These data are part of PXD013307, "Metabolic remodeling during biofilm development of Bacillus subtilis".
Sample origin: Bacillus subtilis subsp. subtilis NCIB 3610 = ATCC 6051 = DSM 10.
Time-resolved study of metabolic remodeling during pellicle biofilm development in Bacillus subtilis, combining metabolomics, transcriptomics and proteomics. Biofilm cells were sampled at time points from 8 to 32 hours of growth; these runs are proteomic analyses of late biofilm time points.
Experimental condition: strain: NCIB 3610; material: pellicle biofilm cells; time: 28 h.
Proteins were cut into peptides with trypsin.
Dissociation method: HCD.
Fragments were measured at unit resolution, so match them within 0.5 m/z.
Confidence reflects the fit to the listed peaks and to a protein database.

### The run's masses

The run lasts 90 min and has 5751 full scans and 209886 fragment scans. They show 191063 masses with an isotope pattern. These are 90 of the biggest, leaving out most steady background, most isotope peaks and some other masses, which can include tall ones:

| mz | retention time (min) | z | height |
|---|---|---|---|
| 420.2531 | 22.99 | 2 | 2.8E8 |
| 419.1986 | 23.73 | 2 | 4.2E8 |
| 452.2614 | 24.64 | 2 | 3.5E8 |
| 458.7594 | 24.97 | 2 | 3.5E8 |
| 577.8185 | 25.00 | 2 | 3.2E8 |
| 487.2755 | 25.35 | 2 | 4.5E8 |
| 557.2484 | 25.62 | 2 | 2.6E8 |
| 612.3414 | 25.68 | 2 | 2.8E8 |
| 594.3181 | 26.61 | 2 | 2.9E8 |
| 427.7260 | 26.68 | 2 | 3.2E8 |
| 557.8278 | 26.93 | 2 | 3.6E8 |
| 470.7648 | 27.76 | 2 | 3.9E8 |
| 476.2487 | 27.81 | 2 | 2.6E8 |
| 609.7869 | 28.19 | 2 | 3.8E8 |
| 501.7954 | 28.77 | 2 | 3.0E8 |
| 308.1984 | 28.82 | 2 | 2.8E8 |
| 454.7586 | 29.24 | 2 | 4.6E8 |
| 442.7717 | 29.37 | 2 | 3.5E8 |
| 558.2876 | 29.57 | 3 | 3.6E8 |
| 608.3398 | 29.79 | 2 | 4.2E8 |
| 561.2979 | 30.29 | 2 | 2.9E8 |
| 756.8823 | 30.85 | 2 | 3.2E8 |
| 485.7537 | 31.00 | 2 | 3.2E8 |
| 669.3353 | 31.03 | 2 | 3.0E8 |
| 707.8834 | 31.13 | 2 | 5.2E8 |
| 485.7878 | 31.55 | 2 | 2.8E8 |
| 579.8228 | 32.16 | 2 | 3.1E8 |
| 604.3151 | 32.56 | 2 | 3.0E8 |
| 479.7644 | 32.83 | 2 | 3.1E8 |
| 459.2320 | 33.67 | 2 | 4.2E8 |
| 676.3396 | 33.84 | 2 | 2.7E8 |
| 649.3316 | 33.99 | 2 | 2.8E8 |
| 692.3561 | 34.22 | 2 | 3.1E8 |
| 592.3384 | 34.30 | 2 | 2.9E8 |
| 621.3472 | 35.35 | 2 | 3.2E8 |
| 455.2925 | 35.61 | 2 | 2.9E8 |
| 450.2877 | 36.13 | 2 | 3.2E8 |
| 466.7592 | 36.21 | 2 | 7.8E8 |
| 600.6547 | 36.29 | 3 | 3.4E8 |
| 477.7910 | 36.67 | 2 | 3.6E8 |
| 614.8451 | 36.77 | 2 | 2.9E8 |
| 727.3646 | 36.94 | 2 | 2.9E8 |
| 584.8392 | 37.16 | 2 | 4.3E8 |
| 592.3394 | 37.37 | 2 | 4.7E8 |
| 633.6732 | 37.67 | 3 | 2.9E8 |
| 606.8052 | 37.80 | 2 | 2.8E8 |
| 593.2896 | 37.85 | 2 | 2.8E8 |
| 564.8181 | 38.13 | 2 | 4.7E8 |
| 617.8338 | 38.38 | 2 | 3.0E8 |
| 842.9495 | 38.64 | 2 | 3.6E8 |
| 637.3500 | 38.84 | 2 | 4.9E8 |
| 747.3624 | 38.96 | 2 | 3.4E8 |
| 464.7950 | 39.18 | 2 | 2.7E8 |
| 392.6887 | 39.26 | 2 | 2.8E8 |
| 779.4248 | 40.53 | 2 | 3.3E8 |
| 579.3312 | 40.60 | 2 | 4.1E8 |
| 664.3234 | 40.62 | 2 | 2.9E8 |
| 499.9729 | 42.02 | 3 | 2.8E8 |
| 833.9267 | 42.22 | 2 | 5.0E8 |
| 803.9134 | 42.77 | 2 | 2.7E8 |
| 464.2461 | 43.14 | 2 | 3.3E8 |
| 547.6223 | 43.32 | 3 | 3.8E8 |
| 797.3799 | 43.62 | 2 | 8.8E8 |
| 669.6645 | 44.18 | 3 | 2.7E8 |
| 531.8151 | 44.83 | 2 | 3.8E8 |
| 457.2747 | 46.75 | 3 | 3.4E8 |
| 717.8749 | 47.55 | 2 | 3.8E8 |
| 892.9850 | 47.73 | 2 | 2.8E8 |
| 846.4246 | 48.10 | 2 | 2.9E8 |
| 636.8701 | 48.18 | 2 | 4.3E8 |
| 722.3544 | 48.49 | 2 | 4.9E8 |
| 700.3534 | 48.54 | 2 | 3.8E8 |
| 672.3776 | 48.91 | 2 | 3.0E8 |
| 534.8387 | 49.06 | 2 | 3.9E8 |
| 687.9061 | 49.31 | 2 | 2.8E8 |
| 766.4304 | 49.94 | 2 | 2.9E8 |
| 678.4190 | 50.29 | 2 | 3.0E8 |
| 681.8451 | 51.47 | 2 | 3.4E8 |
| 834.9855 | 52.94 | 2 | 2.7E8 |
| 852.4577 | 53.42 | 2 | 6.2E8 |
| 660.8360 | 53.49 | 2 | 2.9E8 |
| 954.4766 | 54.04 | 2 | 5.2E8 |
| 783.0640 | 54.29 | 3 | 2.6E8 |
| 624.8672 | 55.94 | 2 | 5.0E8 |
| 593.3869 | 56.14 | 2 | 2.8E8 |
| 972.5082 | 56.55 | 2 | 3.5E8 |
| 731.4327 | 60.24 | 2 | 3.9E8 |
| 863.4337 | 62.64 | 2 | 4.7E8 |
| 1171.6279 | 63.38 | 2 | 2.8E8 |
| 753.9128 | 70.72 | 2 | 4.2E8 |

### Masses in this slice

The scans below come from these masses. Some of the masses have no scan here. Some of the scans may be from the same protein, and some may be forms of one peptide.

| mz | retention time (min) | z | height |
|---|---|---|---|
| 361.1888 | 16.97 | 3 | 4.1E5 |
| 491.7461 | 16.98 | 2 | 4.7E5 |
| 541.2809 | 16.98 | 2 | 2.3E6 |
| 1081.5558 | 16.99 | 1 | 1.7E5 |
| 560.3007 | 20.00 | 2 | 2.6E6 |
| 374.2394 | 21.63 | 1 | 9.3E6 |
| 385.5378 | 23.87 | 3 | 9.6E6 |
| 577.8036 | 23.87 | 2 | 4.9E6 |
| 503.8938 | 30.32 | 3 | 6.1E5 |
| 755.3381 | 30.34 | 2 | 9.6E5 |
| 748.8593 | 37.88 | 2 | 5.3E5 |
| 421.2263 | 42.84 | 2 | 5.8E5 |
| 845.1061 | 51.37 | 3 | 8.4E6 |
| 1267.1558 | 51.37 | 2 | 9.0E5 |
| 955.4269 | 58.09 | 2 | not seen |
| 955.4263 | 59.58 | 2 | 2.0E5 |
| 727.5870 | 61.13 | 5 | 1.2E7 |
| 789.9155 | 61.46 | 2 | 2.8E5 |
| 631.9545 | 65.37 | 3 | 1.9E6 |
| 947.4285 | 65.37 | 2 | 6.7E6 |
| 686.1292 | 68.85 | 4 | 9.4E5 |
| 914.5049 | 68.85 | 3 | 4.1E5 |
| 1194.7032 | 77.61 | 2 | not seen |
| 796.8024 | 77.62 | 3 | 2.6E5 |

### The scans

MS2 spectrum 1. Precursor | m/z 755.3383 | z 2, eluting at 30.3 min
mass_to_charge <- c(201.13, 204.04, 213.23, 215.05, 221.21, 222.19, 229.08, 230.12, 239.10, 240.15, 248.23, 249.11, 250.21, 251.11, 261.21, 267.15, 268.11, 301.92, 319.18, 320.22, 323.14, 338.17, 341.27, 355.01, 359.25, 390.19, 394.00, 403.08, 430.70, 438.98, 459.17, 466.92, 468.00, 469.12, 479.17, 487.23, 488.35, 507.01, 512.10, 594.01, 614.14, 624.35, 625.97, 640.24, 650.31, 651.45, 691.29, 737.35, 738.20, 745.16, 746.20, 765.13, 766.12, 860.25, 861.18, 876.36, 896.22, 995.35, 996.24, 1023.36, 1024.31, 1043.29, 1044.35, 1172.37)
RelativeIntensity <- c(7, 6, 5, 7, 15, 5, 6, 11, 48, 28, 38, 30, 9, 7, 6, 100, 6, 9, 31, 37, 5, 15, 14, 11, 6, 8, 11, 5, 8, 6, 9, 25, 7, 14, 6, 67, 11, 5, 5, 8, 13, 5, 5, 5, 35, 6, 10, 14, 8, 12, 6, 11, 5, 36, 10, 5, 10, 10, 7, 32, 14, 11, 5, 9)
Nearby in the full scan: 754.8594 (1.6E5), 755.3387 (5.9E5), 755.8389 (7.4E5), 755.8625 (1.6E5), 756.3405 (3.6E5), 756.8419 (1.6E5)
Fragment assignments: y2-18 (230.12), a2 (239.10), y2 (248.23), b2 (267.15), y3 (319.18), b3-18 (320.22), b3 (338.17), y4 (390.19), b7^2+ (430.70), b4 (466.92), b4 isotope (468.00), y5-18 (469.12), y5 (487.23), y5 isotope (488.35), b5 (614.14), y6 (650.31), y6 isotope (651.45), b6 (745.16), b6 isotope (746.20), y7 (765.13), y7 isotope (766.12), b7 (860.25), b7 isotope (861.18), y8 (896.22), a8 (995.35), b8 (1023.36), b8 isotope (1024.31), y9 (1043.29), y9 isotope (1044.35), y10 (1172.37)
Suggested sequence: HEAEFMDYPAATK
Match probability: 99%
From: 3'-5' exoribonuclease YhaM (yhaM, O07521)

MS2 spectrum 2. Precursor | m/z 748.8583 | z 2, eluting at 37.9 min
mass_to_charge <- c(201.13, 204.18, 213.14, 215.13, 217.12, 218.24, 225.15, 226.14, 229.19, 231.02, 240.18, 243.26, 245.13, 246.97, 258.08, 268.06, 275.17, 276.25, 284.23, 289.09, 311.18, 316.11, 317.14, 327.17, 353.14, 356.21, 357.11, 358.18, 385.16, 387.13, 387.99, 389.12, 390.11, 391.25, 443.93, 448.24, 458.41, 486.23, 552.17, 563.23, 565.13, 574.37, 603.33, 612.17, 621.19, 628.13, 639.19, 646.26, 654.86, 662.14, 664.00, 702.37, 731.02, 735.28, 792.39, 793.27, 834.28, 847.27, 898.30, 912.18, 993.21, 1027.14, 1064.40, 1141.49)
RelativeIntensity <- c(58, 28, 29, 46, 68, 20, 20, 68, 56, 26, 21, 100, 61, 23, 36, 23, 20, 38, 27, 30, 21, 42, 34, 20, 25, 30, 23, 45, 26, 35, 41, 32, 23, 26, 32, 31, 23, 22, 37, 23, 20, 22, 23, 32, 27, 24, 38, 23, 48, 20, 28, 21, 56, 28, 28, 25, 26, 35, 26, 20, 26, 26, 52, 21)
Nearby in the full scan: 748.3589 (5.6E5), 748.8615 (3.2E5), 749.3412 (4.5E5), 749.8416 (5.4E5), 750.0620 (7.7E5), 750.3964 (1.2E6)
Fragment assignments: a2 (215.13), b2-18 (225.15), b2-17 (226.14), b2 (243.26), y2 (276.25), b3 (356.21), y4 (552.17), y5-18 (621.19), y5 (639.19), y6-17 (735.28), y7 (912.18), y9 (1141.49)
Suggested sequence: NQLDNC(cam)LSYIEK
Match probability: 99%
From: Alpha-ketoglutaric semialdehyde dehydrogenase (gucD, P42236)

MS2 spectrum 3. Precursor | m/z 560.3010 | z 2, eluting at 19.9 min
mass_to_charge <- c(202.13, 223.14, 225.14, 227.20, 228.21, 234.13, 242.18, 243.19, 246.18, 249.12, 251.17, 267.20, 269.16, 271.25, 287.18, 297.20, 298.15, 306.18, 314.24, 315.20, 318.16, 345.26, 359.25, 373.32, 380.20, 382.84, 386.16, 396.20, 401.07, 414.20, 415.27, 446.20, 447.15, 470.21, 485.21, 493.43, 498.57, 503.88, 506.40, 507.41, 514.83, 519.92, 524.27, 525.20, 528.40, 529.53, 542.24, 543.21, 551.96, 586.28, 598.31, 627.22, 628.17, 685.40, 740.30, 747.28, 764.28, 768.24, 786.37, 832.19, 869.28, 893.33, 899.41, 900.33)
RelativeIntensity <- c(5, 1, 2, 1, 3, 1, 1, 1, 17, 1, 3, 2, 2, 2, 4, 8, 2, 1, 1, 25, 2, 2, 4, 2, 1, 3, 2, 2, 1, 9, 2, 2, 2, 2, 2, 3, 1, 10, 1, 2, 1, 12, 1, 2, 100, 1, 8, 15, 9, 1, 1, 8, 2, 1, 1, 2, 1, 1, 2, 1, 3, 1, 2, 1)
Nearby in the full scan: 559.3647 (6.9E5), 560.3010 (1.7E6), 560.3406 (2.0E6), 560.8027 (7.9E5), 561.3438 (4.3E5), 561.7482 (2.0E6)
Fragment assignments: none
Suggested sequence: no reliable match

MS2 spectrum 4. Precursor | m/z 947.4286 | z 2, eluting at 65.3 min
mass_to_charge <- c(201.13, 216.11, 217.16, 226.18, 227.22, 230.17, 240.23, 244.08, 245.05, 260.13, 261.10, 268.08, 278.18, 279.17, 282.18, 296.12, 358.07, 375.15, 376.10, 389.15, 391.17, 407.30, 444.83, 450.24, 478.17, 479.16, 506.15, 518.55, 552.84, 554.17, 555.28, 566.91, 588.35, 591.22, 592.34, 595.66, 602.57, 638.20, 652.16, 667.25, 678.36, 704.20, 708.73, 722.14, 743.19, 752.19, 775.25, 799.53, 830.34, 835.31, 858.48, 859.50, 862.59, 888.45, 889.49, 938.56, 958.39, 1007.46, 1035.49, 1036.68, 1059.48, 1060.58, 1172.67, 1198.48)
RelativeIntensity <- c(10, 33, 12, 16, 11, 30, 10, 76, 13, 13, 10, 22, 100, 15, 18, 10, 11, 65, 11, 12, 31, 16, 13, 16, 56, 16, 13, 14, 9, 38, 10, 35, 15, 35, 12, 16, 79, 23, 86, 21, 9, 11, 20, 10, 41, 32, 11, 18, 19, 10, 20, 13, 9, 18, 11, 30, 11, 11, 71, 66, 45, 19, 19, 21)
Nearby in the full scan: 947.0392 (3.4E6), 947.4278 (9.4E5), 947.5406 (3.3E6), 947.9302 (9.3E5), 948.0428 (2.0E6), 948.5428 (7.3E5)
Fragment assignments: a2 (216.11), b2 (244.08), y2-18 (260.13), y2 (278.18), b3-17 (358.07), b3 (375.15), b3 isotope (376.10), y3-18 (389.15), y3 (407.30), a4 (478.17), b4 (506.15), y4 (554.17), y4 isotope (555.28), y5 (667.25), b6-18 (704.20), b6 (722.14), y6 (830.34), b7 (835.31), prec-18^2+ (938.56), y7 (958.39), y8 (1059.48), y8 isotope (1060.58), y9 (1172.67)
Suggested sequence: NEMMDTITQYIFEMK
Match probability: 99%
From: 3'-5' exoribonuclease YhaM (yhaM, O07521)

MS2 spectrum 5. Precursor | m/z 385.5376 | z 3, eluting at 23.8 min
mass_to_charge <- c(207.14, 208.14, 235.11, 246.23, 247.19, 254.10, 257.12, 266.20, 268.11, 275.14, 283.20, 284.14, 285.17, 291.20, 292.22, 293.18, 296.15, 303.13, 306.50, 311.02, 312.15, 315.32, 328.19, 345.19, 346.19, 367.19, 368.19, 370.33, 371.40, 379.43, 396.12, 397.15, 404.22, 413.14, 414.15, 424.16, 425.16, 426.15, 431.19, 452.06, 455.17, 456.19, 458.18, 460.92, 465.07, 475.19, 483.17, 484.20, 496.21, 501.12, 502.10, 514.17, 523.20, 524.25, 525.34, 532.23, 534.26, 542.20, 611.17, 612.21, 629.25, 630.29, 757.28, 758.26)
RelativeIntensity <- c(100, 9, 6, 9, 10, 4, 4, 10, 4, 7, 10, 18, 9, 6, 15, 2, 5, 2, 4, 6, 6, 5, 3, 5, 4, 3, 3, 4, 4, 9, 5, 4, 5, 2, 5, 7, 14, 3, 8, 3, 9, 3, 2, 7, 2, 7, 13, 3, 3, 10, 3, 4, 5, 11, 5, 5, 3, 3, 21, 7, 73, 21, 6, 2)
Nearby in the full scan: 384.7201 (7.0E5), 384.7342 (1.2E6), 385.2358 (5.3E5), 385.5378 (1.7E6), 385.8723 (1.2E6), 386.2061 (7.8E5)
Fragment assignments: a2 (207.14), b2 (235.11), y2-18 (266.20), y2 (284.14), y6^2+ (379.43), y3 (431.19), y4 (532.23), y5 (629.25), y5 isotope (630.29)
Suggested sequence: SFYKPTFHK
Match probability: 99%
From: 3'-5' exoribonuclease YhaM (yhaM, O07521)

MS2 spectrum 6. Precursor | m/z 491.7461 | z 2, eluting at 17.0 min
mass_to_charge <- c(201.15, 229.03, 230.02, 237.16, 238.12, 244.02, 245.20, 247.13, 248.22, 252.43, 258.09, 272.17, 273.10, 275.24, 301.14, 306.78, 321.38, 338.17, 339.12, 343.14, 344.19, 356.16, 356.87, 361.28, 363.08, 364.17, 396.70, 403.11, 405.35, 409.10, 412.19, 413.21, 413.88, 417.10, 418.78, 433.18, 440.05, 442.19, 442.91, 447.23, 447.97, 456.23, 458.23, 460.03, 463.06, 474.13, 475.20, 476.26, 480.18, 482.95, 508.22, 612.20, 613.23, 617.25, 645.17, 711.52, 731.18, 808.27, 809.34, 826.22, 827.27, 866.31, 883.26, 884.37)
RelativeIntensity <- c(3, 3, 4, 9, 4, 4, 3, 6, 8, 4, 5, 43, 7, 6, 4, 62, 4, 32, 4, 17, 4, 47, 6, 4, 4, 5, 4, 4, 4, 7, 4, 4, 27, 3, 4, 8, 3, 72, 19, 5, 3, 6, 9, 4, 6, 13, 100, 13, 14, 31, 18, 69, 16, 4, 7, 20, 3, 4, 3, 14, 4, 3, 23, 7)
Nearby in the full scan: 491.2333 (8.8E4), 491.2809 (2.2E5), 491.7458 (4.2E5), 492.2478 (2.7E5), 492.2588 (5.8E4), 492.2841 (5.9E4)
Fragment assignments: a3 (244.02), b3 (272.17), y4^2+ (306.78), y2 (338.17), a4 (343.14), y5^2+ (356.16), y6^2+ (413.88), y7-18^2+ (433.18), y7^2+ (442.19), y3-17 (458.23), y3 (475.20), y3 isotope (476.26), a5 (480.18), prec-18^2+ (482.95), b5 (508.22), y4 (612.20), y4 isotope (613.23), b6 (645.17), y5 (711.52), y6 (826.22), y6 isotope (827.27), y7-17 (866.31), y7 (883.26), y7 isotope (884.37)
Suggested sequence: VGDVHHYR
Match probability: 99%
From: 3'-5' exoribonuclease YhaM (yhaM, O07521)

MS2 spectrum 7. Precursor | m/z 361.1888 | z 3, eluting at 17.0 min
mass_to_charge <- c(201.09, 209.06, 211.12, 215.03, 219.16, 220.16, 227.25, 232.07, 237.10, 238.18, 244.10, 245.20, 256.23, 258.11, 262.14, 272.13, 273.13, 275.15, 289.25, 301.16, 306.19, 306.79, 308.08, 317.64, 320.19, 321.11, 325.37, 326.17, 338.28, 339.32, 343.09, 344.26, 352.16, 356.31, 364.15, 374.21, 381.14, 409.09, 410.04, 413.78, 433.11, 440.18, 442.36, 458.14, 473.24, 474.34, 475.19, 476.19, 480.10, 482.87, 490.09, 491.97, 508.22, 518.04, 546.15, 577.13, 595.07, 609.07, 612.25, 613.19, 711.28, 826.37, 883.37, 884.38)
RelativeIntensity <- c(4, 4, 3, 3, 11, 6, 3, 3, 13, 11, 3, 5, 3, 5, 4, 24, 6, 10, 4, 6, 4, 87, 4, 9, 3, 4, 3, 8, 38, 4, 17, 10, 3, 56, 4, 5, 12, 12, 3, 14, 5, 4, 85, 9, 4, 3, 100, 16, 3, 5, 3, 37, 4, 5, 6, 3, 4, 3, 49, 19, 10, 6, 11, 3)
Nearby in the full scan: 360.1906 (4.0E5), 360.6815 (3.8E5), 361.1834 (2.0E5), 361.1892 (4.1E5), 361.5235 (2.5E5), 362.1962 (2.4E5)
Against scan 6, this peptide measures about 99.07 Da heavier. Shared peaks include scan 6's y4, y4^2+, y5, y5^2+, y6, y6^2+, y7 and y7^2+.
Fragment assignments: b3 (256.23), y4^2+ (306.79), y2-17 (321.11), y2 (338.28), y5^2+ (356.31), y6^2+ (413.78), y7^2+ (442.36), y3-17 (458.14), y3 (475.19), y3 isotope (476.19), y8^2+ (491.97), y4 (612.25), y4 isotope (613.19), y5 (711.28), y6 (826.37), y7 (883.37), y7 isotope (884.38)
Suggested sequence: VVGDVHHYR
Match probability: 99%
From: 3'-5' exoribonuclease YhaM (yhaM, O07521)

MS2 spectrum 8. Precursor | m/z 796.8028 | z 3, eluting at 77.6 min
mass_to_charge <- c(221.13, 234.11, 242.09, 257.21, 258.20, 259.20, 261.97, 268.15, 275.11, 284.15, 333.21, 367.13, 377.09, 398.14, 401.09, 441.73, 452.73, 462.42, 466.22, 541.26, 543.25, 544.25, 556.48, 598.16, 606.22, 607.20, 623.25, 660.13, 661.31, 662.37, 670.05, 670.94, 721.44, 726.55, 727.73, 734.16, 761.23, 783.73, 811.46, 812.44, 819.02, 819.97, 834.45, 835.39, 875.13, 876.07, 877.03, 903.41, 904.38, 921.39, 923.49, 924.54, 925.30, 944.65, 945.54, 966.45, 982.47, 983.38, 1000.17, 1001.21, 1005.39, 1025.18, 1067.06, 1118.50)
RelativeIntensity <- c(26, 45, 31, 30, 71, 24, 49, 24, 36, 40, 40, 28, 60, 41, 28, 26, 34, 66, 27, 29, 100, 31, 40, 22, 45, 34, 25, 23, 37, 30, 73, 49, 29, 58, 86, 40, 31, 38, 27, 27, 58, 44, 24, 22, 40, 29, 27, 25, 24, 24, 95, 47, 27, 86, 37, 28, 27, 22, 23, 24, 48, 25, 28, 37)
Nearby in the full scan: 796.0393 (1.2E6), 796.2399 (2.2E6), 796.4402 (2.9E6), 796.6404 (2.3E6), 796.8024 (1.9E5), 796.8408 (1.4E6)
Fragment assignments: y2 (333.21), b4 (367.13), y8^2+ (462.42), b5 (466.22), y4 (543.25), y4 isotope (544.25), b13^2+ (660.13), b8 (721.44), b9 or y14^2+ (834.45), b10-18 or y16-18^2+ (903.41), b10 (921.39), y8 or b18^2+ (923.49)
Suggested sequence: VPLGVVGVISPWNFPVAIPIWK
Match probability: 90%
From: Alpha-ketoglutaric semialdehyde dehydrogenase (gucD, P42236)

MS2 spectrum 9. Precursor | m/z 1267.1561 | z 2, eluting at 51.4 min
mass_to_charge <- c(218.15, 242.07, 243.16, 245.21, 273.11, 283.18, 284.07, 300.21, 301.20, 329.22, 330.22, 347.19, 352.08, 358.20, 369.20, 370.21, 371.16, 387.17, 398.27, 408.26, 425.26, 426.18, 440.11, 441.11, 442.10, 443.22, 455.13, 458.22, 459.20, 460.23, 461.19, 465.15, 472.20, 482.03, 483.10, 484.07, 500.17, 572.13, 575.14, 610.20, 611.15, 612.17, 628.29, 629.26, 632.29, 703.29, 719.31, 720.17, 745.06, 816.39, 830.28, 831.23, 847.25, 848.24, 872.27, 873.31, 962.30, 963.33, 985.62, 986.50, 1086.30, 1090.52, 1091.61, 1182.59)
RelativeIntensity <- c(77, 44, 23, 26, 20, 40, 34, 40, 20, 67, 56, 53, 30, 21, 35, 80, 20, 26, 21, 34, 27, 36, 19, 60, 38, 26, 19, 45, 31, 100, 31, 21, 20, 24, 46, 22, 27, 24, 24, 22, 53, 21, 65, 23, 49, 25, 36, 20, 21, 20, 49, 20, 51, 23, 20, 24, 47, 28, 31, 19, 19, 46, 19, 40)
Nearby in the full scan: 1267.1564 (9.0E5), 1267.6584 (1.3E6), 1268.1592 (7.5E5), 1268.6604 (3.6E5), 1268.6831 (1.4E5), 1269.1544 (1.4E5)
Fragment assignments: y2 (218.15), b3 (242.07), b4 (329.22), y3 (347.19), b5-18 (425.26), b5-17 (426.18), y4 (460.23), y4 isotope (461.19), a6 (472.20), b6 (500.17), y5 (575.14), b7-18 (610.20), b7 (628.29), b7 isotope (629.26), y6 (632.29), y7 (719.31), y7 isotope (720.17), y8 (847.25), y8 isotope (848.24), b9 (872.27), y9 (962.30), y9 isotope (963.33), b10 (985.62), b10 isotope (986.50), y10 (1090.52), y10 isotope (1091.61), y22^2+ or b12-17 (1182.59)
Suggested sequence: GIASNGKPFLTLMLQDQSGDIEAK
Match probability: 99%
From: 3'-5' exoribonuclease YhaM (yhaM, O07521)

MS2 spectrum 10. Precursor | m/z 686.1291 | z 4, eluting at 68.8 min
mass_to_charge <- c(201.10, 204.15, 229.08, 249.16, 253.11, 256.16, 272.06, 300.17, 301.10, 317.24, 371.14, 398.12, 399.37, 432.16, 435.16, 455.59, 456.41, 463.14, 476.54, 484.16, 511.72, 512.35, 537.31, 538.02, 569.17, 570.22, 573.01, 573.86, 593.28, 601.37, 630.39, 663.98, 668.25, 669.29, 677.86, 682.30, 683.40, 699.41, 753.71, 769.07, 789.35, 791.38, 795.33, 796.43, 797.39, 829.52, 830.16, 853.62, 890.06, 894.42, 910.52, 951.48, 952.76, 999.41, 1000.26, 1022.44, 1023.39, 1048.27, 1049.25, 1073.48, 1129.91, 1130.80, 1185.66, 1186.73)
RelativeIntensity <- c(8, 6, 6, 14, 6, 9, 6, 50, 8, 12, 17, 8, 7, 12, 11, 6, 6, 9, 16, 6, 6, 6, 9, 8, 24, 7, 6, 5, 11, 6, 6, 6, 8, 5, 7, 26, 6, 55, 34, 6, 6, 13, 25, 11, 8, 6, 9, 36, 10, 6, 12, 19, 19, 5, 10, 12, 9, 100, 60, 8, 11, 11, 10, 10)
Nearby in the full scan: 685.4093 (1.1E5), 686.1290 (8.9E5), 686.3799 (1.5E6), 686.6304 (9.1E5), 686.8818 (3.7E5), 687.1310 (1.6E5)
Fragment assignments: y2 (204.15), b3 (256.16), y3-17 (300.17), y3 (317.24), b4 (371.14), y7^2+ (398.12), y4 (432.16), b5 (484.16), y10^2+ (511.72), y5 (569.17), y5 isotope (570.22), y11^2+ (593.28), y6 (682.30), y6 isotope (683.40), y19^3+ (699.41), y20^3+ (753.71), y21^3+ (791.38), y7 (795.33), y7 isotope (796.43), y8 (894.42), y9 (951.48), y18^2+ (999.41), y10 (1022.44), y10 isotope (1023.39), y19^2+ (1048.27), y20^2+ (1129.91), y11 (1185.66)
Suggested sequence: AIADLYPSLDRDLLYAGVILHDLGK
Match probability: 99%
From: 3'-5' exoribonuclease YhaM (yhaM, O07521)

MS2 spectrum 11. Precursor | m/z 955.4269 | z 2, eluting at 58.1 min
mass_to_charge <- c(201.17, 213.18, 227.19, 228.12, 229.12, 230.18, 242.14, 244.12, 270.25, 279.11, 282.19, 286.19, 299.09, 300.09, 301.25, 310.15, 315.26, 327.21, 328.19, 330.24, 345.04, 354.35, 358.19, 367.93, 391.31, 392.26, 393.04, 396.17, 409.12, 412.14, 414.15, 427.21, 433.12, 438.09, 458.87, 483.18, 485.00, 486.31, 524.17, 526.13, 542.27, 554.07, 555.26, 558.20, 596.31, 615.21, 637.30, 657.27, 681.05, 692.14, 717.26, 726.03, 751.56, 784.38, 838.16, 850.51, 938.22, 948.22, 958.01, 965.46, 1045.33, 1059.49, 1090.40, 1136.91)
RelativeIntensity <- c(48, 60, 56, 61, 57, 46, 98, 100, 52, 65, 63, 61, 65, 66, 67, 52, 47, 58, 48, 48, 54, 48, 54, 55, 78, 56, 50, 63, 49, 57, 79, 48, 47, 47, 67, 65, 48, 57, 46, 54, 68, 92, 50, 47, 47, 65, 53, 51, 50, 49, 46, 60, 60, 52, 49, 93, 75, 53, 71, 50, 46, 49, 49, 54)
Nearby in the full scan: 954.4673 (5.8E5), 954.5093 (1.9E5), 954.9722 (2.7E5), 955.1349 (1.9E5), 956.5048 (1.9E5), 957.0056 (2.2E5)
Relative to scan 4, the neutral mass is about 16.00 Da heavier. Recurring here: that scan's b2, y4 and y8.
Fragment assignments: b2 (244.12), y4 (554.07), b5 or y10^2+ (637.30), y8 (1059.49)
Suggested sequence: NEM(ox)MDTITQYIFEMK
Match probability: 50%
Lower-ranked matches: NEMM(ox)DTITQYIFEMK 40%
From: 3'-5' exoribonuclease YhaM (yhaM, O07521)

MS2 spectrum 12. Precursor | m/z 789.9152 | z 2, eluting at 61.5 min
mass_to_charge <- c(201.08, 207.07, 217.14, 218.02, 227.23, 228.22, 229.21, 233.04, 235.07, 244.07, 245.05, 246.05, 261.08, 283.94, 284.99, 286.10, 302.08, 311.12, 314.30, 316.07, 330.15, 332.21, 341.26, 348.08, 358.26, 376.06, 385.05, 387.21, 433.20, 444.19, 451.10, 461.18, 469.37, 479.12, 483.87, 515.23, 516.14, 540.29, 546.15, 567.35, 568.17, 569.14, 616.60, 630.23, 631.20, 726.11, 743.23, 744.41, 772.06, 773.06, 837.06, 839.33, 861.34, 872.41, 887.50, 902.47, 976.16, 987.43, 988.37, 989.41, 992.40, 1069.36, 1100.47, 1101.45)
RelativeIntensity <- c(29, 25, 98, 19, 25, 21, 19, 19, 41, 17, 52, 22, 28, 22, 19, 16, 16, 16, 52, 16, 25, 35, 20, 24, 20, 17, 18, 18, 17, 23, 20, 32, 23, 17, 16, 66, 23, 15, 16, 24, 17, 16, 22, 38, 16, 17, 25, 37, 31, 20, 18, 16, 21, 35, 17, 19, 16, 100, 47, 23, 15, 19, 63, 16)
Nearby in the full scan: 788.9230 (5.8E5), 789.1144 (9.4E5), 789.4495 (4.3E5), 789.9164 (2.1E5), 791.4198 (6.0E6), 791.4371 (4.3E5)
Fragment assignments: a2 (217.14), b2 (245.05), b3 (332.21), y3 (387.21), y4 (444.19), a4 (451.10), b4-18 (461.18), b4 (479.12), y5 (515.23), y5 isotope (516.14), y6 (630.23), y6 isotope (631.20), y7 (743.23), y8 (872.41), y9 (987.43), y9 isotope (988.37), y10 (1100.47), y10 isotope (1101.45)
Suggested sequence: MLSFIDEIDAGLVR
Match probability: 99%
From: Alpha-ketoglutaric semialdehyde dehydrogenase (gucD, P42236)

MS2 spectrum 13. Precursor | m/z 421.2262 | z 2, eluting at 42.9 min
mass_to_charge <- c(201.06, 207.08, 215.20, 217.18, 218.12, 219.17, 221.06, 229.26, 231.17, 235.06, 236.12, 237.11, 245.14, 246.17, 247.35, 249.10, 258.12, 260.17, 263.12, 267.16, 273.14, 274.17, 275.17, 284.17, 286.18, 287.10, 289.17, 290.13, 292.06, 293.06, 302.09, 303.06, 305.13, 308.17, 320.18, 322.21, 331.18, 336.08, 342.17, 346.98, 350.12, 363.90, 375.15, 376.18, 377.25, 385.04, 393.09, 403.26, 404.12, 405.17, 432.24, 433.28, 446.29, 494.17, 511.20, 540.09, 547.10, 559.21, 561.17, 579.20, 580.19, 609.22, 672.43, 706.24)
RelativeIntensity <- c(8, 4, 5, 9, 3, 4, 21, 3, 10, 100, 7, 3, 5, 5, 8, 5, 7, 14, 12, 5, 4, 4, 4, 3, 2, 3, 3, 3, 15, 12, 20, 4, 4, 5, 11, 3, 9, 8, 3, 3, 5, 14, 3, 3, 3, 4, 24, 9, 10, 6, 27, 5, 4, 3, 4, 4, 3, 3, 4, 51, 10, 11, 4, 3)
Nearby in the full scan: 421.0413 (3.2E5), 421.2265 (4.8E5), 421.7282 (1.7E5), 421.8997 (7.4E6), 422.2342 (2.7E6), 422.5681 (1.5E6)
Fragment assignments: a2 (235.06), b2-18 (245.14), y2 (260.17), b2 (263.12), y3 (331.18), y6^2+ (363.90), b3-17 (393.09), y4 (432.24), y4 isotope (433.28), b4 (511.20), y5 (579.20), y5 isotope (580.19)
Suggested sequence: DFFTAIK
Match probability: 99%
From: Alpha-ketoglutaric semialdehyde dehydrogenase (gucD, P42236)

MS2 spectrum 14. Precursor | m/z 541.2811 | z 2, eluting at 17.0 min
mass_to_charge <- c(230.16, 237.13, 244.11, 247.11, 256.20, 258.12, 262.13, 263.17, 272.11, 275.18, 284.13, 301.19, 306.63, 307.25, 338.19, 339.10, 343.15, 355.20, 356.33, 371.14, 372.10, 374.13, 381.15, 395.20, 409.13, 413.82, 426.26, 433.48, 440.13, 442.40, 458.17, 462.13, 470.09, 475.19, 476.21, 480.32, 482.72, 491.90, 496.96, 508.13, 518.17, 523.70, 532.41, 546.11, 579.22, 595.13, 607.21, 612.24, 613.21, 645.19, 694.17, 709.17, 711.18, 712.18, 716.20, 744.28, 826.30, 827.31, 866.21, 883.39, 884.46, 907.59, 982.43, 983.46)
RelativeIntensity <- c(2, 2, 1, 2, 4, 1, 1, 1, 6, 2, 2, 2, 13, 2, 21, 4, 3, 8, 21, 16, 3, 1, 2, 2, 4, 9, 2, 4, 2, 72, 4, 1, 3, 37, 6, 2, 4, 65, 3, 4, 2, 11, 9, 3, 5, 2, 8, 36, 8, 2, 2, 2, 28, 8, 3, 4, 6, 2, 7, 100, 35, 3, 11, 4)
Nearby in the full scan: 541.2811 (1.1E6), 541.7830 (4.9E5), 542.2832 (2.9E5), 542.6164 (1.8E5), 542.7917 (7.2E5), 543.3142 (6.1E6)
Same neutral mass as scan 7, at another charge and at about the same time. The peaks in common include scan 7's y4^2+, y5, y5^2+, y6, y6^2+, y7, y7^2+ and y8^2+.
Fragment assignments: b3 (256.20), y4^2+ (306.63), y2 (338.19), a4 (343.15), y5^2+ (356.33), b4 (371.14), b4 isotope (372.10), y6^2+ (413.82), y7^2+ (442.40), y3-17 (458.17), b5 (470.09), y3 (475.19), y3 isotope (476.21), y8^2+ (491.90), prec-18^2+ (532.41), y4-17 (595.13), b6 (607.21), y4 (612.24), y4 isotope (613.21), y5 (711.18), y5 isotope (712.18), b7 (744.28), y6 (826.30), y6 isotope (827.31), y7 (883.39), y7 isotope (884.46), y8 (982.43), y8 isotope (983.46)
Suggested sequence: VVGDVHHYR
Match probability: 99%
From: 3'-5' exoribonuclease YhaM (yhaM, O07521)

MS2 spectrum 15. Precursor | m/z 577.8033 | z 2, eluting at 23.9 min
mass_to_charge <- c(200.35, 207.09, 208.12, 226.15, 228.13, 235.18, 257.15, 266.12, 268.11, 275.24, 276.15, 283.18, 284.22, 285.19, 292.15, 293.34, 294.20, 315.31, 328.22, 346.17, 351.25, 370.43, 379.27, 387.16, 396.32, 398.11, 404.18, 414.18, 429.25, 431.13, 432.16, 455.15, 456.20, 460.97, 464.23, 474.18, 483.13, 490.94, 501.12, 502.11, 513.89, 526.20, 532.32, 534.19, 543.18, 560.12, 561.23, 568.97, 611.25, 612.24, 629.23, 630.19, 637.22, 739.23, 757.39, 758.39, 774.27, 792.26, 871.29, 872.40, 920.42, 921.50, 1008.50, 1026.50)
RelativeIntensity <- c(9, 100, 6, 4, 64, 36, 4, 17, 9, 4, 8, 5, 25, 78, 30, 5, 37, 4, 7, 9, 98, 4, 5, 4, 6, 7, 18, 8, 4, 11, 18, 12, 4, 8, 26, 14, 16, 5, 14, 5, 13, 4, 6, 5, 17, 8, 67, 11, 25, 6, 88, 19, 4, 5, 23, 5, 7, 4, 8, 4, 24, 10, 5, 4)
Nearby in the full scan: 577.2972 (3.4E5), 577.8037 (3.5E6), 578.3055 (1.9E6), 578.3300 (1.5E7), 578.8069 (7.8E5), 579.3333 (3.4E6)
Same neutral mass as scan 5, in a different charge state and at about the same time. Shared peaks include that scan's b2, y2, y3, y4, y5 and y6^2+.
Fragment assignments: a2 (207.09), b2 (235.18), y2-18 (266.12), y2 (284.22), y5^2+ (315.31), y6^2+ (379.27), b3 (398.11), y3-17 (414.18), y3 (431.13), y7^2+ (460.97), b4 (526.20), y4 (532.32), y8^2+ (534.19), prec-18^2+ (568.97), y5-18 (611.25), y5 (629.23), y5 isotope (630.19), y6-18 (739.23), y6 (757.39), y6 isotope (758.39), b7 (871.29), b7 isotope (872.40), y7 (920.42), y7 isotope (921.50), b8 (1008.50)
Suggested sequence: SFYKPTFHK
Match probability: 99%
From: 3'-5' exoribonuclease YhaM (yhaM, O07521)

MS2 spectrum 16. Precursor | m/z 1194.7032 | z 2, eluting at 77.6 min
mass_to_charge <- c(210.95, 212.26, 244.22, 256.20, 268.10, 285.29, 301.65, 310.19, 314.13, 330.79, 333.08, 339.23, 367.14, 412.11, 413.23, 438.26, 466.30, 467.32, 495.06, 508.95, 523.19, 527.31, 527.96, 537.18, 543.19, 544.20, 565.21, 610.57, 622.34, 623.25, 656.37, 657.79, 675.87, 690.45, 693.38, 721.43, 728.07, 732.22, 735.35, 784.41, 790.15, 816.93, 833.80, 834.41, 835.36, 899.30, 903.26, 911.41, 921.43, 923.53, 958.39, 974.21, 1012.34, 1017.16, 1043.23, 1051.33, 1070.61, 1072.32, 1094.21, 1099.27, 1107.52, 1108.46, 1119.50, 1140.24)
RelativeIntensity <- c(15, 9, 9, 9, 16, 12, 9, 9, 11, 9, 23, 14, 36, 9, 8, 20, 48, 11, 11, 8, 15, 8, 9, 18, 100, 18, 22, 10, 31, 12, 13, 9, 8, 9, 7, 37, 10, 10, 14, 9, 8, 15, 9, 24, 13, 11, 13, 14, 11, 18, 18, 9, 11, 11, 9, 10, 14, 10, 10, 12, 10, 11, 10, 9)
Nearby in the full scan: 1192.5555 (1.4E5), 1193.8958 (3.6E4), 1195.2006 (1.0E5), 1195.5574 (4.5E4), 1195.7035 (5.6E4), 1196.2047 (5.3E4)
The same neutral mass as scan 8, at another charge and at about the same time. Recurring here: scan 8's b4, b5, b8, b10, y2 and y4.
Fragment assignments: b3 (310.19), y2 (333.08), a4 (339.23), b4 (367.14), a5 (438.26), b5 (466.30), b5 isotope (467.32), y4 (543.19), y4 isotope (544.20), b6 (565.21), b7 (622.34), b7 isotope (623.25), y5 (656.37), a8 (693.38), b8 (721.43), b9 or y14^2+ (834.41), b10 (921.43), y8 (923.53), y9 (1070.61)
Suggested sequence: VPLGVVGVISPWNFPVAIPIWK
Match probability: 99%
From: Alpha-ketoglutaric semialdehyde dehydrogenase (gucD, P42236)

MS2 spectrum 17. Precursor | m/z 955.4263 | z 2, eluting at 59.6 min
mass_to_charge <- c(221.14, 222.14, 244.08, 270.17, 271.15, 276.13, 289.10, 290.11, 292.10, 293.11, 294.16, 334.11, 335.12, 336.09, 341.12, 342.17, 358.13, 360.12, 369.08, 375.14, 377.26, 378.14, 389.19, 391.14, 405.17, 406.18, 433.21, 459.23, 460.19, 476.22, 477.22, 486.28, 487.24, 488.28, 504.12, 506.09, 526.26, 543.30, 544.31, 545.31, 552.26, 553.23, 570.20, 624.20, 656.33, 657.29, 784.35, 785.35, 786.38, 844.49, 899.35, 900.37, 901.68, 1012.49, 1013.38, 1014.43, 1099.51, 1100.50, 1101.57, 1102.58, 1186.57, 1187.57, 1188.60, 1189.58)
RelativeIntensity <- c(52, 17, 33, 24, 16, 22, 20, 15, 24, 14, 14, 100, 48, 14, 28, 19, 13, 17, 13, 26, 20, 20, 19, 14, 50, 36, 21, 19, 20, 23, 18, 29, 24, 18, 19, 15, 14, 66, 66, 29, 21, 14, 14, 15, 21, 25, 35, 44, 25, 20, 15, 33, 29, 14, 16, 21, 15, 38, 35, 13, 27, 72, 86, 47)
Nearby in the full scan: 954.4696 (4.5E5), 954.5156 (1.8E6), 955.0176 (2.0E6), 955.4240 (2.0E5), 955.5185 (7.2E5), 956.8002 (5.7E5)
Against scan 4, the neutral mass is about 16.00 Da heavier. Shared peaks include that scan's b2, b3 and b4. Moved by the same mass: scan 4's y2 to 294.16, y4 to 570.20, y9 to 1188.60.
Fragment assignments: b2 (244.08), y2-18 (276.13), y2 (294.16), b3-17 (358.13), b3 (375.14), b4 (506.09), y4-18 (552.26), y4 (570.20), y9 (1188.60), y9 isotope (1189.58)
Suggested sequence: NEMMDTITQYIFEM(ox)K
Match probability: 99%
From: 3'-5' exoribonuclease YhaM (yhaM, O07521)

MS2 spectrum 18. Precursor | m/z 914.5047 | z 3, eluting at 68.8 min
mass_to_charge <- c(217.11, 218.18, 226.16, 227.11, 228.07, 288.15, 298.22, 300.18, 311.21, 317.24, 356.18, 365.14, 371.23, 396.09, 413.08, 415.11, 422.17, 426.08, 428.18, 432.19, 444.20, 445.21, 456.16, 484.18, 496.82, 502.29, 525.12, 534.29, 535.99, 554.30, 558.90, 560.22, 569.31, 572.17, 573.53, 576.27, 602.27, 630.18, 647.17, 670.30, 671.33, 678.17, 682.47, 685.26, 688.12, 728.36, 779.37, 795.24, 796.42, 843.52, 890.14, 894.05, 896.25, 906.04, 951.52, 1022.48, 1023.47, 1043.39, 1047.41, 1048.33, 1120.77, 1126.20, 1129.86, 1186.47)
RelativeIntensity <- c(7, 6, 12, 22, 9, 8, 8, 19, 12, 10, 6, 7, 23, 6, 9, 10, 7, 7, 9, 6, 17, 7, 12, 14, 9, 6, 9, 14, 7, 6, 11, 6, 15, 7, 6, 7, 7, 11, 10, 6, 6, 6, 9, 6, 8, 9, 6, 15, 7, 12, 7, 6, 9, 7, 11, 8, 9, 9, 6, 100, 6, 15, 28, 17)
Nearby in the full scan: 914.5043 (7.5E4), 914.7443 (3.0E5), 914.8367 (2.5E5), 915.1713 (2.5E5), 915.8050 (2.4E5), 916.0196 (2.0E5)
The same neutral mass as scan 10, at another charge and at about the same time. The peaks in common include scan 10's y4, y5, y6, y7, y9, y10, y19^2+ and y20^2+.
Fragment assignments: y3-17 (300.18), y3 (317.24), b4 (371.23), y4-17 (415.11), y4 (432.19), b5 (484.18), y5 (569.31), b6 (647.17), y6 (682.47), y7 (795.24), y7 isotope (796.42), b16^2+ (896.25), y9 (951.52), y10 (1022.48), y19^2+ (1048.33), y20^2+ (1129.86), y21^2+ (1186.47)
Suggested sequence: AIADLYPSLDRDLLYAGVILHDLGK
Match probability: 99%
From: 3'-5' exoribonuclease YhaM (yhaM, O07521)

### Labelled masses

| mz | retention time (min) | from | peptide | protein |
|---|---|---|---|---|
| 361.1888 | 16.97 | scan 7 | VVGDVHHYR | yhaM |
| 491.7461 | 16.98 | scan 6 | VGDVHHYR | yhaM |
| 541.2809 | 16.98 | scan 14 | VVGDVHHYR | yhaM |
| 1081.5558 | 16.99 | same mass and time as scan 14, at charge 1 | VVGDVHHYR | yhaM |
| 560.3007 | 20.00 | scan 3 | not assigned | - |
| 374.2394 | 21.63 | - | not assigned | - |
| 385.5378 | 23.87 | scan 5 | SFYKPTFHK | yhaM |
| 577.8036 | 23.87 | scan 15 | SFYKPTFHK | yhaM |
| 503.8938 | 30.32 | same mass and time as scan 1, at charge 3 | HEAEFMDYPAATK | yhaM |
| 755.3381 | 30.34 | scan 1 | HEAEFMDYPAATK | yhaM |
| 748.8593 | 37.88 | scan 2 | NQLDNC(cam)LSYIEK | gucD |
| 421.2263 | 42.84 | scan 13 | DFFTAIK | gucD |
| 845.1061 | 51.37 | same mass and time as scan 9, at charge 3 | GIASNGKPFLTLMLQDQSGDIEAK | yhaM |
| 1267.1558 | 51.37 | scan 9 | GIASNGKPFLTLMLQDQSGDIEAK | yhaM |
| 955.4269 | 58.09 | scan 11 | NEM(ox)MDTITQYIFEMK (site uncertain) | yhaM |
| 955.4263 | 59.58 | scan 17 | NEMMDTITQYIFEM(ox)K | yhaM |
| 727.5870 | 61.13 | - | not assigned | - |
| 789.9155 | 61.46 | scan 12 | MLSFIDEIDAGLVR | gucD |
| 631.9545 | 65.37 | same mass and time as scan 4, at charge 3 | NEMMDTITQYIFEMK | yhaM |
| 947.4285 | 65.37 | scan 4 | NEMMDTITQYIFEMK | yhaM |
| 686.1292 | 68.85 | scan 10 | AIADLYPSLDRDLLYAGVILHDLGK | yhaM |
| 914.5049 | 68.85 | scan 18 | AIADLYPSLDRDLLYAGVILHDLGK | yhaM |
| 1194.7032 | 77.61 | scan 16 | VPLGVVGVISPWNFPVAIPIWK | gucD |
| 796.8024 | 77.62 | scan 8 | VPLGVVGVISPWNFPVAIPIWK | gucD |

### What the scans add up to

- Scans 1, 4, 5, 6, 7, 9, 10, 11, 14, 15, 17 and 18: 7 peptides of 3'-5' exoribonuclease YhaM (yhaM, O07521). These scans cover residues 26-49, 69-77, 110-124, 139-151, 173-197 and 306-314 of its 314 residues.
- Scans 2, 8, 12, 13 and 16: 4 peptides of Alpha-ketoglutaric semialdehyde dehydrogenase (gucD, P42236). These scans cover residues 145-166, 335-346, 430-443 and 476-482 of its 488 residues.